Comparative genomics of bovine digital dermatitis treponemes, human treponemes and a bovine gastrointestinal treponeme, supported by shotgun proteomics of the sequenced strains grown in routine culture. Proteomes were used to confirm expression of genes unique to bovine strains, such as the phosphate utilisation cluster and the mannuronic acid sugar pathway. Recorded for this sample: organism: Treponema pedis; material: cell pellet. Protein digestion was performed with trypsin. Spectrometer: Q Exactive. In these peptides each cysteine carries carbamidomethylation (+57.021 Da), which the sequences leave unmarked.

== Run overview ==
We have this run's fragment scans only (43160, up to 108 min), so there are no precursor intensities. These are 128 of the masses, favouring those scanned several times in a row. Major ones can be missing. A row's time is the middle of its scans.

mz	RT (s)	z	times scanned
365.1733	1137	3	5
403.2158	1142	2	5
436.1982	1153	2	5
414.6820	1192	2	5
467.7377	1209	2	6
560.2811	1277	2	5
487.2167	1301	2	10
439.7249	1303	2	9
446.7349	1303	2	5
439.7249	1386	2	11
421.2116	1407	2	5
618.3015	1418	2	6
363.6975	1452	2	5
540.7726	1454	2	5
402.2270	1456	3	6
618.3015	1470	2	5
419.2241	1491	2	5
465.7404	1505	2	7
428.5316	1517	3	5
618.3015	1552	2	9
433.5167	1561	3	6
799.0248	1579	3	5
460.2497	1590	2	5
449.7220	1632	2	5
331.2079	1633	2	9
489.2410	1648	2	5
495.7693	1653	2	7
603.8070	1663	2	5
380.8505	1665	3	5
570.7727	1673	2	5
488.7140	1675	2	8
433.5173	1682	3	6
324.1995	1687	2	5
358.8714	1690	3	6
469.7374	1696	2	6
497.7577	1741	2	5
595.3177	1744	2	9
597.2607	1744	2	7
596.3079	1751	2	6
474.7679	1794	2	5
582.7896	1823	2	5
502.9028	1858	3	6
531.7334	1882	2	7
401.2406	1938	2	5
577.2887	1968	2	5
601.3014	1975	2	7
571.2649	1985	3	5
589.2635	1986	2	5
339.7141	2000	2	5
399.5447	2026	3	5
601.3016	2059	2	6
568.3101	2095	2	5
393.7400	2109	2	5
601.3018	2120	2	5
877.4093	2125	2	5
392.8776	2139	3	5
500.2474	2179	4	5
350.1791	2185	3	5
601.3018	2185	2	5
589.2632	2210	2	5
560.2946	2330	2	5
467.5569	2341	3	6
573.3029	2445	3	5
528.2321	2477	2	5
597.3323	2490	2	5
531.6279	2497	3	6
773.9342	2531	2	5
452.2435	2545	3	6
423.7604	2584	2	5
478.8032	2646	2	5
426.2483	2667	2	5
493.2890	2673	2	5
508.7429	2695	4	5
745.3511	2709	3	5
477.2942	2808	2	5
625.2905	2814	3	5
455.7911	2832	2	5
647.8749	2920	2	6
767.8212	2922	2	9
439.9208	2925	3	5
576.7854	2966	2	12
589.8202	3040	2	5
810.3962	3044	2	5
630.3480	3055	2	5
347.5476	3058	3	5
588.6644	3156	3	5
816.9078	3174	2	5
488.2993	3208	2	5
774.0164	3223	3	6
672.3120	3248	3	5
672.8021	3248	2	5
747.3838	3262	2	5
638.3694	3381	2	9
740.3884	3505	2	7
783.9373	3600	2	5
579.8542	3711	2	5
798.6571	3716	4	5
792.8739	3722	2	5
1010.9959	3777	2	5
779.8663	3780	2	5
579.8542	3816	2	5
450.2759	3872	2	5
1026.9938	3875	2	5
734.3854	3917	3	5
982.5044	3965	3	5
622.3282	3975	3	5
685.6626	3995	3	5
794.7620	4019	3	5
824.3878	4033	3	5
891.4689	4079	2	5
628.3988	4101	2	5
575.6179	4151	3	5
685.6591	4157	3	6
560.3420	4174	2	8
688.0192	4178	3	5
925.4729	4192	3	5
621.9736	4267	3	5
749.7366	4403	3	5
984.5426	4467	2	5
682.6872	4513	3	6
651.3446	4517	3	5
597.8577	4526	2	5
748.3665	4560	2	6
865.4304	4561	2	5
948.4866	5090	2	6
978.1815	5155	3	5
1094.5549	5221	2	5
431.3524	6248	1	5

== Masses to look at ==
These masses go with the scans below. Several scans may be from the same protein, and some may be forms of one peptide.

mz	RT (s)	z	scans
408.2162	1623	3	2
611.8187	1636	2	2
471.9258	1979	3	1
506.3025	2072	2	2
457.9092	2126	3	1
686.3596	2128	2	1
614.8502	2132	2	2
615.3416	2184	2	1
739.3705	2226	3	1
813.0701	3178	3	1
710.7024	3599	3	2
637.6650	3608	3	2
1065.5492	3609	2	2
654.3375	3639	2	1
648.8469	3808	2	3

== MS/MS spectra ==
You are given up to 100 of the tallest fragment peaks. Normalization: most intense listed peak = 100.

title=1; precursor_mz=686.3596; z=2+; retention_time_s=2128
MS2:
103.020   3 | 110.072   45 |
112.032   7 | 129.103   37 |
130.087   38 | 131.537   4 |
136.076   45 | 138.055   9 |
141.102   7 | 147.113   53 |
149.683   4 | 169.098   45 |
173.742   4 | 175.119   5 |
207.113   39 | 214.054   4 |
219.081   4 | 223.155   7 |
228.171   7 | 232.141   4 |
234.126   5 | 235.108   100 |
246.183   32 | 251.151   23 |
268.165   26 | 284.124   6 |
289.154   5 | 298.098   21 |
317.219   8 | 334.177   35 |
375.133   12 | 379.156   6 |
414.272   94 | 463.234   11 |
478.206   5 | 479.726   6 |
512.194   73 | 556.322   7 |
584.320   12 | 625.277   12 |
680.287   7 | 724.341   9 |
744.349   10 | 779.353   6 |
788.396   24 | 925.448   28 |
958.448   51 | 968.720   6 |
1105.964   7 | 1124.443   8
Interpreted peaks:
m/z 147.113: y1+ +K
m/z 246.183: y2+ +V
m/z 317.219: y3+ +A
m/z 414.272: y4+ +P
m/z 788.396: y7+ +CVD
m/z 925.448: y8+ +H
m/z 463.234: y8++
m/z 235.108: b2+ +YA
m/z 334.177: b3+ +V
m/z 584.320: b5+ +IH
m/z 744.349: b6+ +C
m/z 958.448: b8+ +VD
m/z 479.726: b8++
m/z 129.103: y1-H2O+
m/z 130.087: y1-NH3+
m/z 228.171: y2-H2O+
m/z 207.113: a2+
m/z 556.322: a5+
m/z 141.102: internal PA-CO
m/z 169.098: internal PA
m/z 223.155: internal IH-CO
m/z 251.151: internal IH
m/z 268.165: internal PAV
m/z 284.124: internal DPA
m/z 298.098: internal HC
m/z 375.133: internal CVD
m/z 512.194: internal HCVD
m/z 110.072: imm. H
m/z 136.076: imm. Y
Interpretation: YAVIHCVDPAVK (99%)
Protein: Antigen p83/100 (TPE_2735, S5ZR96, Treponema pedis)

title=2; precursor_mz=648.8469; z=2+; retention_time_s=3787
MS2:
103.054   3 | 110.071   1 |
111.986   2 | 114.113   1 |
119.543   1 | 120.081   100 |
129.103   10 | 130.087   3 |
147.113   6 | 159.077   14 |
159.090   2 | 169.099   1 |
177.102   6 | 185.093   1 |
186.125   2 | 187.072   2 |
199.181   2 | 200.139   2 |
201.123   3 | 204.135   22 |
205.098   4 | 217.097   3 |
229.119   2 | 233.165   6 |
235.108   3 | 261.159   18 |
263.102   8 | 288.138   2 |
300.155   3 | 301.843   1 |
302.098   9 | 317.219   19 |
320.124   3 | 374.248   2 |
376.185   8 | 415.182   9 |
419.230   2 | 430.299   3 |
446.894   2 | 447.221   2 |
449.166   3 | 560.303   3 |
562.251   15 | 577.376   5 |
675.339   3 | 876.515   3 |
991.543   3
Interpreted peaks:
m/z 147.113: y1+ +K
m/z 204.135: y2+ +G
m/z 317.219: y3+ +I
m/z 430.299: y4+ +I
m/z 577.376: y5+ +F
m/z 876.515: y8+ +ADI
m/z 991.543: y9+ +D
m/z 159.077: b2+ +TG
m/z 129.103: y1-H2O+
m/z 130.087: y1-NH3+
m/z 186.125: y2-H2O+
m/z 288.138: b3-H2O+
m/z 177.102: internal GF-CO
m/z 187.072: internal DA
m/z 201.123: internal DI-CO
m/z 205.098: internal GF
m/z 229.119: internal DI
m/z 233.165: internal IF-CO
m/z 235.108: internal FD-CO
m/z 261.159: internal IF
m/z 263.102: internal FD
m/z 300.155: internal ADI
m/z 302.098: internal DAD
m/z 320.124: internal GFD
m/z 376.185: internal DIF
m/z 415.182: internal DADI
m/z 449.166: internal FDAD
m/z 120.081: imm. F
Interpretation: TGFDADIFIIGK (99%)
Protein: Antigen p83/100 (TPE_2735, S5ZR96, Treponema pedis)

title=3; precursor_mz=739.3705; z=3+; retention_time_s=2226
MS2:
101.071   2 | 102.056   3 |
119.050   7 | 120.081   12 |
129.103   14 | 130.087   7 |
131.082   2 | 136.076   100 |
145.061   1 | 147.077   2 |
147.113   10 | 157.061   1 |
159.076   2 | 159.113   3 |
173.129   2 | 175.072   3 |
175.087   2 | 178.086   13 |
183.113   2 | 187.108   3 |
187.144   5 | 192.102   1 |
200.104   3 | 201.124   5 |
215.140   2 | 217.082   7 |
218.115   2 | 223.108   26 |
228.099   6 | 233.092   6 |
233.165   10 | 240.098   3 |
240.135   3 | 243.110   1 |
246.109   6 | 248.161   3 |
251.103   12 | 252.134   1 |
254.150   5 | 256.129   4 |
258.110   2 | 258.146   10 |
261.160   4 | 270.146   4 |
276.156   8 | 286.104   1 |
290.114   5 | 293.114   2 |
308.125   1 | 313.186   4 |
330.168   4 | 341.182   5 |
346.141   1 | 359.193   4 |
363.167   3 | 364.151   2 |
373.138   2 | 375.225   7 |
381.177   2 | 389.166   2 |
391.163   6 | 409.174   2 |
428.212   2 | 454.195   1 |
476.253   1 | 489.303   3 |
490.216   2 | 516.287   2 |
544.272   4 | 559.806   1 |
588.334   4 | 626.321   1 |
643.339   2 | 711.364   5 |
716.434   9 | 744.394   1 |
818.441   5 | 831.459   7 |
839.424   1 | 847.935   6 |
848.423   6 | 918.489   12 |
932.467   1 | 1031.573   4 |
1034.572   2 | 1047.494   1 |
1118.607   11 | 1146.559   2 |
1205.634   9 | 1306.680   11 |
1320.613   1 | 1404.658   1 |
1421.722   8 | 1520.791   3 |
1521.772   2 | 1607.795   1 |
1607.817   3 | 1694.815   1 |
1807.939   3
Interpreted peaks:
m/z 147.113: y1+ +K
m/z 276.156: y2+ +E
m/z 375.225: y3+ +V
m/z 588.334: y5+ +NV
m/z 716.434: y6+ +K
m/z 831.459: y7+ +D
m/z 918.489: y8+ +S
m/z 1031.573: y9+ +I
m/z 516.287: y9++
m/z 1118.607: y10+ +S
m/z 559.806: y10++
m/z 1205.634: y11+ +S
m/z 1306.680: y12+ +T
m/z 1421.722: y13+ +D
m/z 711.364: y13++
m/z 1520.791: y14+ +V
m/z 1607.817: y15+ +S
m/z 847.935: y16++ +S
m/z 1807.939: y17+ +L
m/z 251.103: b2+ +YS
m/z 308.125: b3+ +G
m/z 409.174: b4+ +T
m/z 129.103: y1-H2O+
m/z 130.087: y1-NH3+
m/z 258.146: y2-H2O+
m/z 839.424: y16-NH3++
m/z 233.092: b2-H2O+
m/z 290.114: b3-H2O+
m/z 391.163: b4-H2O+
m/z 223.108: a2+
m/z 381.177: a4+
m/z 131.082: internal GT-CO
m/z 145.061: internal SG
m/z 147.077: internal SS-CO
m/z 157.061: internal SS-H2O
m/z 159.076: internal GT
m/z 159.113: internal SV-CO
m/z 173.129: internal LS-CO
m/z 175.072: internal SS
m/z 183.113: internal LS-H2O
m/z 187.108: internal SV
m/z 187.144: internal TL-CO
m/z 201.124: internal LS
m/z 215.140: internal TL
m/z 217.082: internal DT
m/z 228.099: internal SGT-H2O
m/z 246.109: internal SGT
m/z 313.186: internal NVV
m/z 359.193: internal SGTL
m/z 389.166: internal SSVD
m/z 102.056: imm. E
m/z 136.076: imm. Y
Interpretation: YSGTLSSVDTSSISDKNVVEK (99%)
Protein: Antigen p83/100 (TPE_2735, S5ZR96, Treponema pedis)

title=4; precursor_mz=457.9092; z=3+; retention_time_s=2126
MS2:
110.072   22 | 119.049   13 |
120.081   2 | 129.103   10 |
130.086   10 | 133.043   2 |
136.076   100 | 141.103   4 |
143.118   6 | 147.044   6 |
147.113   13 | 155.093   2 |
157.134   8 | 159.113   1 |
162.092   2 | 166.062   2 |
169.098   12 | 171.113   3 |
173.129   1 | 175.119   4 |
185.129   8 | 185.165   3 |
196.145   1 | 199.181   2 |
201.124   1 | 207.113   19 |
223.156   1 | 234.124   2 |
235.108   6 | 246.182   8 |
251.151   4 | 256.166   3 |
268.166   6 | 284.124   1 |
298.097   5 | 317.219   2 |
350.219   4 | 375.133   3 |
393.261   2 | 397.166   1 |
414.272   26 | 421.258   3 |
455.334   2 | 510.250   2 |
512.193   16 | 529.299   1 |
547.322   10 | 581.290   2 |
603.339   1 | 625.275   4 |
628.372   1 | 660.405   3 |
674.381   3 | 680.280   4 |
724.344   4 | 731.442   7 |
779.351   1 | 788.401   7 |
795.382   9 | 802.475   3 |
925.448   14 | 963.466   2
Same neutral mass as scan 1, at another charge and at about the same time. The peaks in common include that scan's b2+, y1+, y2+, y3+, y4+ and y7+.
Interpreted peaks:
m/z 147.113: y1+ +K
m/z 246.182: y2+ +V
m/z 317.219: y3+ +A
m/z 159.113: y3++
m/z 414.272: y4+ +P
m/z 529.299: y5+ +D
m/z 628.372: y6+ +V
m/z 788.401: y7+ +C
m/z 235.108: b2+ +YA
m/z 129.103: y1-H2O+
m/z 130.086: y1-NH3+
m/z 207.113: a2+
m/z 141.103: internal PA-CO
m/z 143.118: internal AV-CO
m/z 169.098: internal PA
m/z 171.113: internal AV
m/z 223.156: internal IH-CO
m/z 251.151: internal IH
m/z 268.166: internal PAV
m/z 284.124: internal DPA
m/z 298.097: internal HC
m/z 350.219: internal VIH
m/z 375.133: internal CVD
m/z 397.166: internal HCV
m/z 421.258: internal AVIH
m/z 510.250: internal VIHC
m/z 512.193: internal HCVD
m/z 110.072: imm. H
m/z 133.043: imm. C(cam)
m/z 136.076: imm. Y
Interpretation: YAVIHCVDPAVK (99%)
Protein: Antigen p83/100 (TPE_2735, S5ZR96, Treponema pedis)
Apparently also in the isolation window: LAAISVVSR/2 at m/z 458.29, with y1+ 175.119, b2+ 185.129, b3+ 256.166, y5+ 547.322, y6+ 660.405, y7+ 731.442, y8+ 802.475

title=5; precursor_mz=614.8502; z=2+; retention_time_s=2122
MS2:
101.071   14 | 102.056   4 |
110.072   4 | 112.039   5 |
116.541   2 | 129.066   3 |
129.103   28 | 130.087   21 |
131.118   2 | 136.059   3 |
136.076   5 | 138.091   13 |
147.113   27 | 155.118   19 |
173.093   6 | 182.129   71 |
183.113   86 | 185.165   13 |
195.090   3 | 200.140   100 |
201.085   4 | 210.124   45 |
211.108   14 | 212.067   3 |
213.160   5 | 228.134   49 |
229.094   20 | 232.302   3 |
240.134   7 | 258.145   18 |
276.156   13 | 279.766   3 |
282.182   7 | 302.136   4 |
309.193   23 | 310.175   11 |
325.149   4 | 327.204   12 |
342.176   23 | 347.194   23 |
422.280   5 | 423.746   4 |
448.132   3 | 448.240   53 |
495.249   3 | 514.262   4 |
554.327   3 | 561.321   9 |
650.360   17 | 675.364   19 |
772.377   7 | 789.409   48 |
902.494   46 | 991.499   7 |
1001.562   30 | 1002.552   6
Interpreted peaks:
m/z 147.113: y1+ +K
m/z 276.156: y2+ +E
m/z 347.194: y3+ +A
m/z 448.240: y4+ +T
m/z 561.321: y5+ +L
m/z 675.364: y6+ +N
m/z 789.409: y7+ +N
m/z 902.494: y8+ +L
m/z 1001.562: y9+ +V
m/z 228.134: b2+ +QV
m/z 327.204: b3+ +V
m/z 554.327: b5+ +LN
m/z 129.103: y1-H2O+
m/z 130.087: y1-NH3+
m/z 258.145: y2-H2O+
m/z 772.377: y7-NH3+
m/z 210.124: b2-H2O+
m/z 211.108: b2-NH3+
m/z 309.193: b3-H2O+
m/z 310.175: b3-NH3+
m/z 422.280: b4-H2O+
m/z 650.360: b6-H2O+
m/z 101.071: a1+
m/z 200.140: a2+
m/z 173.093: internal TA
m/z 185.165: internal VL-CO
m/z 201.085: internal AE
m/z 213.160: internal VL
m/z 229.094: internal NN
m/z 302.136: internal TAE
m/z 342.176: internal LNN
m/z 102.056: imm. E
Interpretation: QVVLNNLTAEK (99%)
Protein: Antigen p83/100 (TPE_2735, S5ZR96, Treponema pedis)

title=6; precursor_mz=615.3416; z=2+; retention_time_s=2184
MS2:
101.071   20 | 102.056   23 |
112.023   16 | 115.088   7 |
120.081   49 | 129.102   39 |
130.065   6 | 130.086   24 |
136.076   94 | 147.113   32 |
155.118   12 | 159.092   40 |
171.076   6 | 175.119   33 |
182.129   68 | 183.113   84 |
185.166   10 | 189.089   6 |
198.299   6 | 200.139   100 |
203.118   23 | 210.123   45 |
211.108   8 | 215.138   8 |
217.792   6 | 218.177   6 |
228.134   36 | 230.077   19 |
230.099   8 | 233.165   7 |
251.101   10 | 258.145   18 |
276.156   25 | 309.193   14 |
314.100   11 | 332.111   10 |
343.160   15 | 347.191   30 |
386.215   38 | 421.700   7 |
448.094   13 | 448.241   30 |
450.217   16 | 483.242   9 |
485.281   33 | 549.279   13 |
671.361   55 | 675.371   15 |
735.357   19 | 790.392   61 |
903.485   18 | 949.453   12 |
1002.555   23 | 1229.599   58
Against scan 5, the neutral mass is about 0.98 Da heavier. Recurring here: scan 5's b2+, y1+, y2+, y3+, y4+ and y6+. Moved by the same mass: that scan's y7+ to 790.392, y8+ to 903.485, y9+ to 1002.555.
Interpreted peaks:
m/z 147.113: y1+ +K
m/z 276.156: y2+ +E
m/z 347.191: y3+ +A
m/z 448.241: y4+ +T
m/z 675.371: y6+ +NL
m/z 790.392: y7+ +N[Deamidated]
m/z 903.485: y8+ +L
m/z 1002.555: y9+ +V
m/z 228.134: b2+ +QV
m/z 129.102: y1-H2O+
m/z 130.086: y1-NH3+
m/z 258.145: y2-H2O+
m/z 210.123: b2-H2O+
m/z 211.108: b2-NH3+
m/z 309.193: b3-H2O+
m/z 101.071: a1+
m/z 200.139: a2+
m/z 343.160: internal LN[Deamidated]N
m/z 102.056: imm. E
Interpretation: QVVLN[Deamidated]NLTAEK (95%)
Protein: Antigen p83/100 (TPE_2735, S5ZR96, Treponema pedis)

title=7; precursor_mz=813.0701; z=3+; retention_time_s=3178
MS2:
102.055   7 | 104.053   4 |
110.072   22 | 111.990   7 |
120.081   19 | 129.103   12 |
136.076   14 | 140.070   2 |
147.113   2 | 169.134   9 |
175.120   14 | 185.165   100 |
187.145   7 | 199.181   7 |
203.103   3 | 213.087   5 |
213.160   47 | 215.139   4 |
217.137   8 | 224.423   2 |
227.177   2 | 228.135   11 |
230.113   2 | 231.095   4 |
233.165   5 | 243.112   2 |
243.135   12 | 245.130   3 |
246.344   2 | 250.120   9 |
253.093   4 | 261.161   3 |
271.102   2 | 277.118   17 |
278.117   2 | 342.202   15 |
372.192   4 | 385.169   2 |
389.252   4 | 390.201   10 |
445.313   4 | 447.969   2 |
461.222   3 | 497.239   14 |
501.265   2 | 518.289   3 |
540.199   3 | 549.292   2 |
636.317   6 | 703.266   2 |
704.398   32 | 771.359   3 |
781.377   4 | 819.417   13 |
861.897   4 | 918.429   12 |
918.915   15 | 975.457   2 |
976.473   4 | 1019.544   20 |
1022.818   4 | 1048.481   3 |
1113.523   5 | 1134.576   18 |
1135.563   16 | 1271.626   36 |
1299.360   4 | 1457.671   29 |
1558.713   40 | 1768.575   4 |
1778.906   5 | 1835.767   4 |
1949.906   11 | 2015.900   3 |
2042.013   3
Interpreted peaks:
m/z 175.120: y1+ +R
m/z 389.252: y3+ +TI
m/z 518.289: y4+ +E
m/z 704.398: y6+ +SV
m/z 819.417: y7+ +D
m/z 1019.544: y9+ +TV
m/z 1134.576: y10+ +D
m/z 1271.626: y11+ +H
m/z 636.317: y11++
m/z 1457.671: y13+ +GE
m/z 1558.713: y14+ +T
m/z 918.429: y16++ +NY
m/z 1048.481: y18++ +FI
m/z 213.160: b2+ +VI
m/z 342.202: b3+ +E
m/z 501.265: y4-NH3+
m/z 771.359: y14-NH3++
m/z 185.165: a2+
m/z 187.145: internal TI-CO
m/z 215.139: internal TI
m/z 228.135: internal IN
m/z 233.165: internal FI-CO
m/z 243.135: internal IE
m/z 250.120: internal NY-CO
m/z 253.093: internal HD
m/z 261.161: internal FI
m/z 277.118: internal EF
m/z 278.117: internal NY
m/z 372.192: internal IEF-H2O
m/z 390.201: internal IEF
m/z 102.055: imm. E
m/z 110.072: imm. H
m/z 120.081: imm. F
m/z 136.076: imm. Y
Interpretation: VIEFINYTGEHDTVDSVETIR (99%)
Protein: Antigen p83/100 (TPE_2735, S5ZR96, Treponema pedis)

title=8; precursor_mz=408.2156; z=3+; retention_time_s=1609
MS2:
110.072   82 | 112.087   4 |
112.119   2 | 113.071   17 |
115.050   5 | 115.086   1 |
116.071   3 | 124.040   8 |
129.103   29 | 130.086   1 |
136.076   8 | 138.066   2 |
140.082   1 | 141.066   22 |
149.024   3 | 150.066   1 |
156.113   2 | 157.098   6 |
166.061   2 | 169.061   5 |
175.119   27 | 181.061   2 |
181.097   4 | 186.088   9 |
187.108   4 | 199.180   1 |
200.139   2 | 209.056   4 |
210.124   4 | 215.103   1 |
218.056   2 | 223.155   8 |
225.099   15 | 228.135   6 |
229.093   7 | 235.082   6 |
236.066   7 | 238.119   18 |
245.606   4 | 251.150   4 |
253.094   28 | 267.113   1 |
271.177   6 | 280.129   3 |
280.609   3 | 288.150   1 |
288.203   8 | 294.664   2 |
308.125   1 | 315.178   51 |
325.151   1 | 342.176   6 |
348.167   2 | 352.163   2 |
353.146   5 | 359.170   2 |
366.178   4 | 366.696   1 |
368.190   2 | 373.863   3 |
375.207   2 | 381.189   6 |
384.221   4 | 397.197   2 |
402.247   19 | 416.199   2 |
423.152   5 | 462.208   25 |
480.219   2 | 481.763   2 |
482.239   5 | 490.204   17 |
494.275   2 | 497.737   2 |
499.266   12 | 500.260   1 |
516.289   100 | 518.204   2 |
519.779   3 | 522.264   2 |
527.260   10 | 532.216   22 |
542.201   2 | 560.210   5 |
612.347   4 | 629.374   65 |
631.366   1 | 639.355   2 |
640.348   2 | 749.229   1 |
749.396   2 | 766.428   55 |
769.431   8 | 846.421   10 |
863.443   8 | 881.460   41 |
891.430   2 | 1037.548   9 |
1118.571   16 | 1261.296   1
Interpreted peaks:
m/z 175.119: y1+ +R
m/z 288.203: y2+ +L
m/z 402.247: y3+ +N
m/z 516.289: y4+ +N
m/z 629.374: y5+ +I
m/z 766.428: y6+ +H
m/z 881.460: y7+ +D
m/z 1037.548: y9+ +GV
m/z 186.088: b2+ +NA
m/z 342.176: b4+ +GV
m/z 271.177: y2-NH3+
m/z 499.266: y4-NH3+
m/z 612.347: y5-NH3+
m/z 375.207: y6-NH3++
m/z 863.443: y7-H2O+
m/z 481.763: y8-H2O++
m/z 169.061: b2-NH3+
m/z 225.099: b3-H2O+
m/z 325.151: b4-NH3+
m/z 129.103: internal GV-CO
m/z 157.098: internal GV
m/z 187.108: internal VD-CO
m/z 200.139: internal IN-CO
m/z 215.103: internal VD
m/z 223.155: internal HI-CO
m/z 228.135: internal IN
m/z 229.093: internal NN
m/z 251.150: internal HI
m/z 253.094: internal DH
m/z 352.163: internal VDH
m/z 366.178: internal DHI
m/z 480.219: internal DHIN
m/z 110.072: imm. H
m/z 112.087: imm. R-NH3
Interpretation: NAGVDHINNLR (99%)
Protein: Antigen p83/100 (TPE_2735, S5ZR96, Treponema pedis)

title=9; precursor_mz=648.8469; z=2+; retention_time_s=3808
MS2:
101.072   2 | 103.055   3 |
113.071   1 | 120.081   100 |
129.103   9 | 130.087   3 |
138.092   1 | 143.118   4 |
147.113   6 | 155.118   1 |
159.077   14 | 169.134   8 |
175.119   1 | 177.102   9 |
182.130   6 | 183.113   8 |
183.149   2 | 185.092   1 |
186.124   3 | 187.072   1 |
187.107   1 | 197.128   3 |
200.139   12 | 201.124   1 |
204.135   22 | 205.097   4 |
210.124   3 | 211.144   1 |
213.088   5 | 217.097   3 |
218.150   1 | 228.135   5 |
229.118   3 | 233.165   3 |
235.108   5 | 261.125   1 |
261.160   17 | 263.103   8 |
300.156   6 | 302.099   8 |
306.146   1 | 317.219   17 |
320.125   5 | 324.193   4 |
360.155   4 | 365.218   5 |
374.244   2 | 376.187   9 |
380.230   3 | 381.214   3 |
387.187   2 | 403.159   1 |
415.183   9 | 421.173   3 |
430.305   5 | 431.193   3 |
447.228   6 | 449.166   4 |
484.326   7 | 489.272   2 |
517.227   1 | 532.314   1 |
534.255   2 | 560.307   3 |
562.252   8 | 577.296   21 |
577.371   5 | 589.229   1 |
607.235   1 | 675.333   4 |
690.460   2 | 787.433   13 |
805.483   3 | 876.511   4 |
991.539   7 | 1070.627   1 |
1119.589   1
The same precursor as scan 2 and at about the same time. The peaks in common include that scan's b2+, y1+, y2+, y3+, y4+, y5+ and y9+.
Interpreted peaks:
m/z 147.113: y1+ +K
m/z 204.135: y2+ +G
m/z 317.219: y3+ +I
m/z 430.305: y4+ +I
m/z 577.371: y5+ +F
m/z 690.460: y6+ +I
m/z 805.483: y7+ +D
m/z 991.539: y9+ +DA
m/z 159.077: b2+ +TG
m/z 306.146: b3+ +F
m/z 421.173: b4+ +D
m/z 607.235: b6+ +AD
m/z 129.103: y1-H2O+
m/z 130.087: y1-NH3+
m/z 186.124: y2-H2O+
m/z 187.107: y2-NH3+
m/z 403.159: b4-H2O+
m/z 589.229: b6-H2O+
m/z 177.102: internal GF-CO
m/z 187.072: internal DA
m/z 201.124: internal DI-CO
m/z 205.097: internal GF
m/z 229.118: internal DI
m/z 233.165: internal IF-CO
m/z 235.108: internal FD-CO
m/z 261.160: internal IF
m/z 263.103: internal FD
m/z 300.156: internal ADI
m/z 302.099: internal DAD
m/z 320.125: internal GFD
m/z 374.244: internal IFI
m/z 376.187: internal DIF
m/z 415.183: internal DADI
m/z 447.228: internal ADIF
m/z 449.166: internal FDAD
m/z 489.272: internal DIFI
m/z 120.081: imm. F
Interpretation: TGFDADIFIIGK (99%)
Protein: Antigen p83/100 (TPE_2735, S5ZR96, Treponema pedis)
Apparently also in the isolation window: QVLGIPIPDFAK/2 at m/z 649.38, with y2+ 218.150, b2+ 228.135, y3+ 365.218, y5+ 577.296, y7+ 787.433, y10+ 1070.627

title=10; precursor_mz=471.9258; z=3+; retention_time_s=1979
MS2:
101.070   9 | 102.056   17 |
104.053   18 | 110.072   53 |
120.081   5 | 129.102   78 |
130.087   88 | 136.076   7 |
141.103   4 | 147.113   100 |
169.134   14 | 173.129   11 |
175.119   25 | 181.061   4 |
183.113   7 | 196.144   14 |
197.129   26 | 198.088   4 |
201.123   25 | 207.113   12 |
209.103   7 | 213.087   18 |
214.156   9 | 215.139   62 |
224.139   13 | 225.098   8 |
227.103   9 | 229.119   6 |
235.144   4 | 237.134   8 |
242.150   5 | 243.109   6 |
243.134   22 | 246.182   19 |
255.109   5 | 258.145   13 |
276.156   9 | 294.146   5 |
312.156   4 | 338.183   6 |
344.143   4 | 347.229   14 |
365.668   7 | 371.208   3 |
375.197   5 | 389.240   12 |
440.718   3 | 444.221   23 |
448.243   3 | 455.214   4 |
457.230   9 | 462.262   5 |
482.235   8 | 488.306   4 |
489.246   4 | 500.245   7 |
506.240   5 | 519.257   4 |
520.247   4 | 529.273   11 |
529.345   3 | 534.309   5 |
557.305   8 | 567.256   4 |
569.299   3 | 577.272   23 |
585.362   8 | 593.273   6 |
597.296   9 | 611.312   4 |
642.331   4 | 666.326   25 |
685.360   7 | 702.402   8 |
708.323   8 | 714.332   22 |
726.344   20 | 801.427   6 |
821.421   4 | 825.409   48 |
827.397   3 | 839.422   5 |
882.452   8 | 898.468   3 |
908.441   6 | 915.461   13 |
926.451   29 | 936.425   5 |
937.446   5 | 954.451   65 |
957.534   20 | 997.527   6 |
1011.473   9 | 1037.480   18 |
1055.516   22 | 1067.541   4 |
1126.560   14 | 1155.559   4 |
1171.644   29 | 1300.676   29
Interpreted peaks:
m/z 147.113: y1+ +K
m/z 246.182: y2+ +V
m/z 347.229: y3+ +T
m/z 462.262: y4+ +D
m/z 801.427: y7+ +PEI
m/z 957.534: y8+ +R
m/z 1171.644: y10+ +VD
m/z 1300.676: y11+ +E
m/z 243.134: b2+ +IE
m/z 457.230: b4+ +VD
m/z 839.422: b7+ +RPE
m/z 1067.541: b9+ +ID
m/z 129.102: y1-H2O+
m/z 130.087: y1-NH3+
m/z 642.331: y11-NH3++
m/z 821.421: b7-H2O+
m/z 215.139: a2+
m/z 344.143: internal EVD
m/z 455.214: internal PEID
m/z 500.245: internal EVDR
m/z 102.056: imm. E
Interpretation: IEVDRPEIDTVK (99%)
Protein: Antigen p83/100 (TPE_2735, S5ZR96, Treponema pedis)

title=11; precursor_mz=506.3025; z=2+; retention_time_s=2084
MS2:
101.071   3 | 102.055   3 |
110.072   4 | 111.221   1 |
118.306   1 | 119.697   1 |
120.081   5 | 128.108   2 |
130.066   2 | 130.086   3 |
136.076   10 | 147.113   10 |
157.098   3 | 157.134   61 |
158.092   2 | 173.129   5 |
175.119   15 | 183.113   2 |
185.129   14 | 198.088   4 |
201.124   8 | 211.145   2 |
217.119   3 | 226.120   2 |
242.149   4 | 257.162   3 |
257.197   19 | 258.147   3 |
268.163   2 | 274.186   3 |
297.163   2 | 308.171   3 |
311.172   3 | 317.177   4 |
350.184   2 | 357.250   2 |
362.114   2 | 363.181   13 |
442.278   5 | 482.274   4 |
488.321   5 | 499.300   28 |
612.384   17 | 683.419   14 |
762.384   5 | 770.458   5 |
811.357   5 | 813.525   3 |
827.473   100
Interpreted peaks:
m/z 175.119: y1+ +R
m/z 274.186: y2+ +V
m/z 442.278: y4+ +PA
m/z 499.300: y5+ +G
m/z 612.384: y6+ +L
m/z 683.419: y7+ +A
m/z 770.458: y8+ +S
m/z 827.473: y9+ +G
m/z 185.129: b2+ +AI
m/z 242.149: b3+ +G
m/z 158.092: y1-NH3+
m/z 257.162: y2-NH3+
m/z 482.274: y5-NH3+
m/z 311.172: b4-H2O+
m/z 157.134: a2+
m/z 226.120: internal GPA
m/z 258.147: internal IGS
Interpretation: AIGSALGPAVR (99%)
Protein: Antigen p83/100 (TPE_2735, S5ZR96, Treponema pedis)

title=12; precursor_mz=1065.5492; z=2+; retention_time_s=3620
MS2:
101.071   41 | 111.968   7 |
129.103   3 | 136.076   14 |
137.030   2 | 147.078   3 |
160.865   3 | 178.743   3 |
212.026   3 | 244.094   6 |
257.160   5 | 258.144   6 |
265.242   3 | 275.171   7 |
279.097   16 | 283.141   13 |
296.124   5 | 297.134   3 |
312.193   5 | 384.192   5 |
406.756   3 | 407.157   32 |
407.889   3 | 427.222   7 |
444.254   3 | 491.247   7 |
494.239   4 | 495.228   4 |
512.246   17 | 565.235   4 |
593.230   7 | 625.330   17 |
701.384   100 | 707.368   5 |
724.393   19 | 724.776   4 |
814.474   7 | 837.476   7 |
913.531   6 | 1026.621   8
Interpreted peaks:
m/z 275.171: y2+ +QK
m/z 491.247: y4+ +TD
m/z 701.384: y6+ +PL
m/z 814.474: y7+ +I
m/z 913.531: y8+ +V
m/z 1026.621: y9+ +I
m/z 279.097: b2+ +YD
m/z 407.157: b3+ +Q
m/z 593.230: b4+ +W
m/z 129.103: y1-H2O+
m/z 257.160: y2-H2O+
m/z 258.144: y2-NH3+
m/z 244.094: internal DQ
m/z 283.141: internal PGQ
m/z 312.193: internal PLT
m/z 427.222: internal PLTD
m/z 512.246: internal PGQTQ
m/z 625.330: internal PGQTQI
m/z 101.071: imm. Q
m/z 136.076: imm. Y
Interpretation: YDQWPGQTQIVIPLTDQK (99%)
Protein: Antigen p83/100 (TPE_2735, S5ZR96, Treponema pedis)

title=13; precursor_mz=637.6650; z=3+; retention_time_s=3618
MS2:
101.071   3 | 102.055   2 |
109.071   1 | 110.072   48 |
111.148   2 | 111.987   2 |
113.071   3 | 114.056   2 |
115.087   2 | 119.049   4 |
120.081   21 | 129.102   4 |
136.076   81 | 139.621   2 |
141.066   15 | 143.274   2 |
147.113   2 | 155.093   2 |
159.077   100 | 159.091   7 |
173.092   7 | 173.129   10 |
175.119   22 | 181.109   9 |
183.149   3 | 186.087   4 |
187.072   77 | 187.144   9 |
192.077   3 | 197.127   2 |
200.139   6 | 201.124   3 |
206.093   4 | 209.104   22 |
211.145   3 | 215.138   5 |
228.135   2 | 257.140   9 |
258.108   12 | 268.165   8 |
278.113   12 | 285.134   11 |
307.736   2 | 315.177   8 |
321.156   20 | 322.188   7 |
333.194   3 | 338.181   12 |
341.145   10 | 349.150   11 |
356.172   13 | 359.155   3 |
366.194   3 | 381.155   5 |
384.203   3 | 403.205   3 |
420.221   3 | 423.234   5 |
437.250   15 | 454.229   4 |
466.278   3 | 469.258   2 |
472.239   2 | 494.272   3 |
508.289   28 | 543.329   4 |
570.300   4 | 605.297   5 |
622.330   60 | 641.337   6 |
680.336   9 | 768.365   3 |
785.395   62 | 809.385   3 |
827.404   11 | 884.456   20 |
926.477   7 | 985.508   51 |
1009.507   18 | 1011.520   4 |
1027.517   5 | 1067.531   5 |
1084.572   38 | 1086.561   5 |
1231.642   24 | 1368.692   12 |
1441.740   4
Interpreted peaks:
m/z 175.119: y1+ +R
m/z 338.181: y2+ +Y
m/z 437.250: y3+ +V
m/z 508.289: y4+ +A
m/z 622.330: y5+ +N
m/z 785.395: y6+ +Y
m/z 884.456: y7+ +V
m/z 985.508: y8+ +T
m/z 1084.572: y9+ +V
m/z 1231.642: y10+ +F
m/z 1368.692: y11+ +H
m/z 187.072: b2+ +DA
m/z 258.108: b3+ +A
m/z 359.155: b4+ +T
m/z 472.239: b5+ +I
m/z 680.336: b7+ +AH
m/z 827.404: b8+ +F
m/z 926.477: b9+ +V
m/z 1027.517: b10+ +T
m/z 321.156: y2-NH3+
m/z 420.221: y3-NH3+
m/z 605.297: y5-NH3+
m/z 768.365: y6-NH3+
m/z 341.145: b4-H2O+
m/z 454.229: b5-H2O+
m/z 809.385: b8-H2O+
m/z 1009.507: b10-H2O+
m/z 159.077: a2+
m/z 173.092: internal AT
m/z 173.129: internal VT-CO
m/z 181.109: internal AH-CO
m/z 186.087: internal NA
m/z 187.144: internal TI-CO
m/z 197.127: internal TI-H2O
m/z 201.124: internal VT
m/z 209.104: internal AH
m/z 215.138: internal TI
m/z 257.140: internal HF-CO
m/z 278.113: internal YN
m/z 285.134: internal HF
m/z 322.188: internal IAH
m/z 349.150: internal YNA
m/z 356.172: internal AHF
m/z 384.203: internal HFV
m/z 423.234: internal TIAH
m/z 469.258: internal IAHF
m/z 110.072: imm. H
m/z 120.081: imm. F
m/z 136.076: imm. Y
Interpretation: DAATIAHFVTVYNAVYR (99%)
Protein: Antigen p83/100 (TPE_2735, S5ZR96, Treponema pedis)

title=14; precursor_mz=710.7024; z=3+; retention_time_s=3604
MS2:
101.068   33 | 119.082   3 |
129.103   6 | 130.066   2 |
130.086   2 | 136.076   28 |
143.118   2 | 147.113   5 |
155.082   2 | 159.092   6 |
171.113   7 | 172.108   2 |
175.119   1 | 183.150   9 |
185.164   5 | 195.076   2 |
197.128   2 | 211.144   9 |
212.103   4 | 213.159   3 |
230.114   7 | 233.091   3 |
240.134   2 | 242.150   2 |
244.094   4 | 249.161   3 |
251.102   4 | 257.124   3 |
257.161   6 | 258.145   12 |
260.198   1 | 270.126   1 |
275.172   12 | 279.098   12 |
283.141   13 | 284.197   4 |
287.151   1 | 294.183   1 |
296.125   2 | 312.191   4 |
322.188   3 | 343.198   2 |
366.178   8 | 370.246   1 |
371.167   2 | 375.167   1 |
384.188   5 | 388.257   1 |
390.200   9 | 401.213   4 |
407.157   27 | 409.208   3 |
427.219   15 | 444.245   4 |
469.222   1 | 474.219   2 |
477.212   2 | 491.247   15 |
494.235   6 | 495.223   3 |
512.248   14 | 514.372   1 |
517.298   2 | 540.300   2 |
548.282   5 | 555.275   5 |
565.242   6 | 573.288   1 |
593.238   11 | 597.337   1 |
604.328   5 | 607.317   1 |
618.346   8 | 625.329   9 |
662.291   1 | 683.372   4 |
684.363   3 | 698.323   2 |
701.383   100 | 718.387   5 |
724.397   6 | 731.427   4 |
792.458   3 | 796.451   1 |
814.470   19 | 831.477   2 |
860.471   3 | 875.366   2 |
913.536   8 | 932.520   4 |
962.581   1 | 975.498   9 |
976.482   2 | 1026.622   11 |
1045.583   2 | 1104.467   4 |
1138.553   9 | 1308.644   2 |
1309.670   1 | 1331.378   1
Same neutral mass as scan 12, in a different charge state and at about the same time. Shared peaks include scan 12's b3+, b4+, y2+, y4+, y6+, y7+, y8+ and y9+.
Interpreted peaks:
m/z 147.113: y1+ +K
m/z 275.172: y2+ +Q
m/z 390.200: y3+ +D
m/z 491.247: y4+ +T
m/z 604.328: y5+ +L
m/z 701.383: y6+ +P
m/z 814.470: y7+ +I
m/z 913.536: y8+ +V
m/z 1026.622: y9+ +I
m/z 279.098: b2+ +YD
m/z 407.157: b3+ +Q
m/z 593.238: b4+ +W
m/z 875.366: b7+ +PGQ
m/z 1104.467: b9+ +TQ
m/z 129.103: y1-H2O+
m/z 130.086: y1-NH3+
m/z 257.161: y2-H2O+
m/z 258.145: y2-NH3+
m/z 474.219: y4-NH3+
m/z 683.372: y6-H2O+
m/z 684.363: y6-NH3+
m/z 796.451: y7-H2O+
m/z 975.498: y17-NH3++
m/z 251.102: a2+
m/z 565.242: a4+
m/z 155.082: internal PG
m/z 183.150: internal IP-CO
m/z 185.164: internal IV-CO
m/z 211.144: internal IP
m/z 212.103: internal QT-H2O
m/z 213.159: internal IV
m/z 230.114: internal QT
m/z 242.150: internal QI
m/z 244.094: internal DQ
m/z 283.141: internal PGQ
m/z 294.183: internal PLT-H2O
m/z 312.191: internal PLT
m/z 343.198: internal TQI
m/z 384.188: internal PGQT
m/z 427.219: internal PLTD
m/z 469.222: internal QWPG
m/z 512.248: internal PGQTQ
m/z 555.275: internal PLTDQ
m/z 625.329: internal PGQTQI
m/z 136.076: imm. Y
m/z 159.092: imm. W
Interpretation: YDQWPGQTQIVIPLTDQK (99%)
Protein: Antigen p83/100 (TPE_2735, S5ZR96, Treponema pedis)
Apparently also in the isolation window: IGLYDEITEQLK/2 at m/z 711.38, with b2+ 171.113, y2+ 260.198, b3+ 284.197, y3+ 388.257, y4+ 517.298, y5+ 618.346, y6+ 731.427, y7+ 860.471

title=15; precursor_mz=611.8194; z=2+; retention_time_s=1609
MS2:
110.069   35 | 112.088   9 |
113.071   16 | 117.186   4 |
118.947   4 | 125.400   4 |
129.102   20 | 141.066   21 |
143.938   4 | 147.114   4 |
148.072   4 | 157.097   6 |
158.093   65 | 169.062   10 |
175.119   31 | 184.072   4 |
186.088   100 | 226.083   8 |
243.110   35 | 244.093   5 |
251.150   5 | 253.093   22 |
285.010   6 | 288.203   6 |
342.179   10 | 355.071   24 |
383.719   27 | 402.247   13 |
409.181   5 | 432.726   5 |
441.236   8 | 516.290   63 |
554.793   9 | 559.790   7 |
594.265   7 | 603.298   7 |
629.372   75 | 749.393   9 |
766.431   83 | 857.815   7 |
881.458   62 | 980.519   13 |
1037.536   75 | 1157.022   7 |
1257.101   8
Same neutral mass as scan 8, in a different charge state and at about the same time. The peaks in common include scan 8's y1+, y2+, y3+, y4+, y5+, y6+, y7+ and y9+.
Interpreted peaks:
m/z 175.119: y1+ +R
m/z 288.203: y2+ +L
m/z 402.247: y3+ +N
m/z 516.290: y4+ +N
m/z 629.372: y5+ +I
m/z 766.431: y6+ +H
m/z 383.719: y6++
m/z 881.458: y7+ +D
m/z 441.236: y7++
m/z 980.519: y8+ +V
m/z 1037.536: y9+ +G
m/z 554.793: y10++ +A
m/z 186.088: b2+ +NA
m/z 243.110: b3+ +G
m/z 342.179: b4+ +V
m/z 594.265: b6+ +DH
m/z 749.393: y6-NH3+
m/z 432.726: y7-NH3++
m/z 169.062: b2-NH3+
m/z 226.083: b3-NH3+
m/z 158.093: a2+
m/z 603.298: p-NH3++
m/z 129.102: internal GV-CO
m/z 157.097: internal GV
m/z 251.150: internal HI
m/z 253.093: internal DH
m/z 409.181: internal GVDH
m/z 110.069: imm. H
m/z 112.088: imm. R-NH3
Interpretation: NAGVDHINNLR (99%)
Protein: Antigen p83/100 (TPE_2735, S5ZR96, Treponema pedis)

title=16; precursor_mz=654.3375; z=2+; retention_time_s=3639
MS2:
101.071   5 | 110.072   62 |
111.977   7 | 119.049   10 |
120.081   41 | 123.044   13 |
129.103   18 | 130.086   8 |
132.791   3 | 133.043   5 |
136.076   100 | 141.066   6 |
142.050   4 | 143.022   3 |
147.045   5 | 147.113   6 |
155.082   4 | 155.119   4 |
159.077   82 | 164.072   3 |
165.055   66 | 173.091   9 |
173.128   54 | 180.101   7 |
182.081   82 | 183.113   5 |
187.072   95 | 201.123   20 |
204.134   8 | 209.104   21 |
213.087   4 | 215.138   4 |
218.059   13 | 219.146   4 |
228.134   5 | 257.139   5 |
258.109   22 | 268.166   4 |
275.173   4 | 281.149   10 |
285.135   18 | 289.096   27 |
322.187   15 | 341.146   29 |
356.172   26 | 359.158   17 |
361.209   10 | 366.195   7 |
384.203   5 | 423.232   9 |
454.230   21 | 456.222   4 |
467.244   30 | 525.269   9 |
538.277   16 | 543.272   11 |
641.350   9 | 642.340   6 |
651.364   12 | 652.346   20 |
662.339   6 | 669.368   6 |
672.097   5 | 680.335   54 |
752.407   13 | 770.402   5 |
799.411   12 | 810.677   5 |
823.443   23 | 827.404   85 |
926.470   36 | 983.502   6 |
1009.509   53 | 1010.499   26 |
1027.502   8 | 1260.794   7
Compared with scan 13, this peptide measures about 603.31 Da lighter. Recurring here: that scan's b2+, b3+, b4+, b7+, b8+ and b9+. Shifted by that mass: scan 13's y6+ to 182.081 (y1+ here), y7+ to 281.149 (y2+ here).
Interpreted peaks:
m/z 182.081: y1+ +Y
m/z 281.149: y2+ +V
m/z 187.072: b2+ +DA
m/z 258.109: b3+ +A
m/z 359.158: b4+ +T
m/z 543.272: b6+ +IA
m/z 680.335: b7+ +H
m/z 827.404: b8+ +F
m/z 926.470: b9+ +V
m/z 164.072: y1-H2O+
m/z 341.146: b4-H2O+
m/z 454.230: b5-H2O+
m/z 525.269: b6-H2O+
m/z 1009.509: b10-H2O+
m/z 159.077: a2+
m/z 799.411: a8+
m/z 155.082: internal AT-H2O
m/z 173.091: internal AT
m/z 173.128: internal VT-CO
m/z 183.113: internal VT-H2O
m/z 201.123: internal VT
m/z 209.104: internal AH
m/z 215.138: internal TI
m/z 257.139: internal HF-CO
m/z 285.135: internal HF
m/z 322.187: internal IAH
m/z 356.172: internal AHF
m/z 384.203: internal HFV
m/z 423.232: internal TIAH
m/z 110.072: imm. H
m/z 120.081: imm. F
m/z 136.076: imm. Y
Interpretation: DAATIAHFVTVY (99%)
Protein: Antigen p83/100 (TPE_2735, S5ZR96, Treponema pedis)

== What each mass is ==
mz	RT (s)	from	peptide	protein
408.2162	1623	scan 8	NAGVDHINNLR	Antigen p83/100 (S5ZR96)
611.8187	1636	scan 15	NAGVDHINNLR	Antigen p83/100 (S5ZR96)
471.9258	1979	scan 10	IEVDRPEIDTVK	Antigen p83/100 (S5ZR96)
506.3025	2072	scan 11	AIGSALGPAVR	Antigen p83/100 (S5ZR96)
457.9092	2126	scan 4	YAVIHCVDPAVK	Antigen p83/100 (S5ZR96)
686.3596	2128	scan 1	YAVIHCVDPAVK	Antigen p83/100 (S5ZR96)
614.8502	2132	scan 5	QVVLNNLTAEK	Antigen p83/100 (S5ZR96)
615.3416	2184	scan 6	QVVLN[Deamidated]NLTAEK	Antigen p83/100 (S5ZR96)
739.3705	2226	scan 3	YSGTLSSVDTSSISDKNVVEK	Antigen p83/100 (S5ZR96)
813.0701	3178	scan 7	VIEFINYTGEHDTVDSVETIR	Antigen p83/100 (S5ZR96)
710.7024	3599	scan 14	YDQWPGQTQIVIPLTDQK	Antigen p83/100 (S5ZR96)
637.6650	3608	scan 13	DAATIAHFVTVYNAVYR	Antigen p83/100 (S5ZR96)
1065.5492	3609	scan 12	YDQWPGQTQIVIPLTDQK	Antigen p83/100 (S5ZR96)
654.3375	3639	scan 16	DAATIAHFVTVY	Antigen p83/100 (S5ZR96)
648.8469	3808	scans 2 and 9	TGFDADIFIIGK	Antigen p83/100 (S5ZR96)

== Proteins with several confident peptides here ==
- Scans 1, 2, 3, 4, 5, 6, 7, 8, 9, 10, 11, 12, 13, 14, 15 and 16: 11 peptides of Antigen p83/100 (TPE_2735, S5ZR96, Treponema pedis). These scans cover residues 22-33, 36-67, 77-111, 128-144, 156-166 and 173-211 of its 566 residues.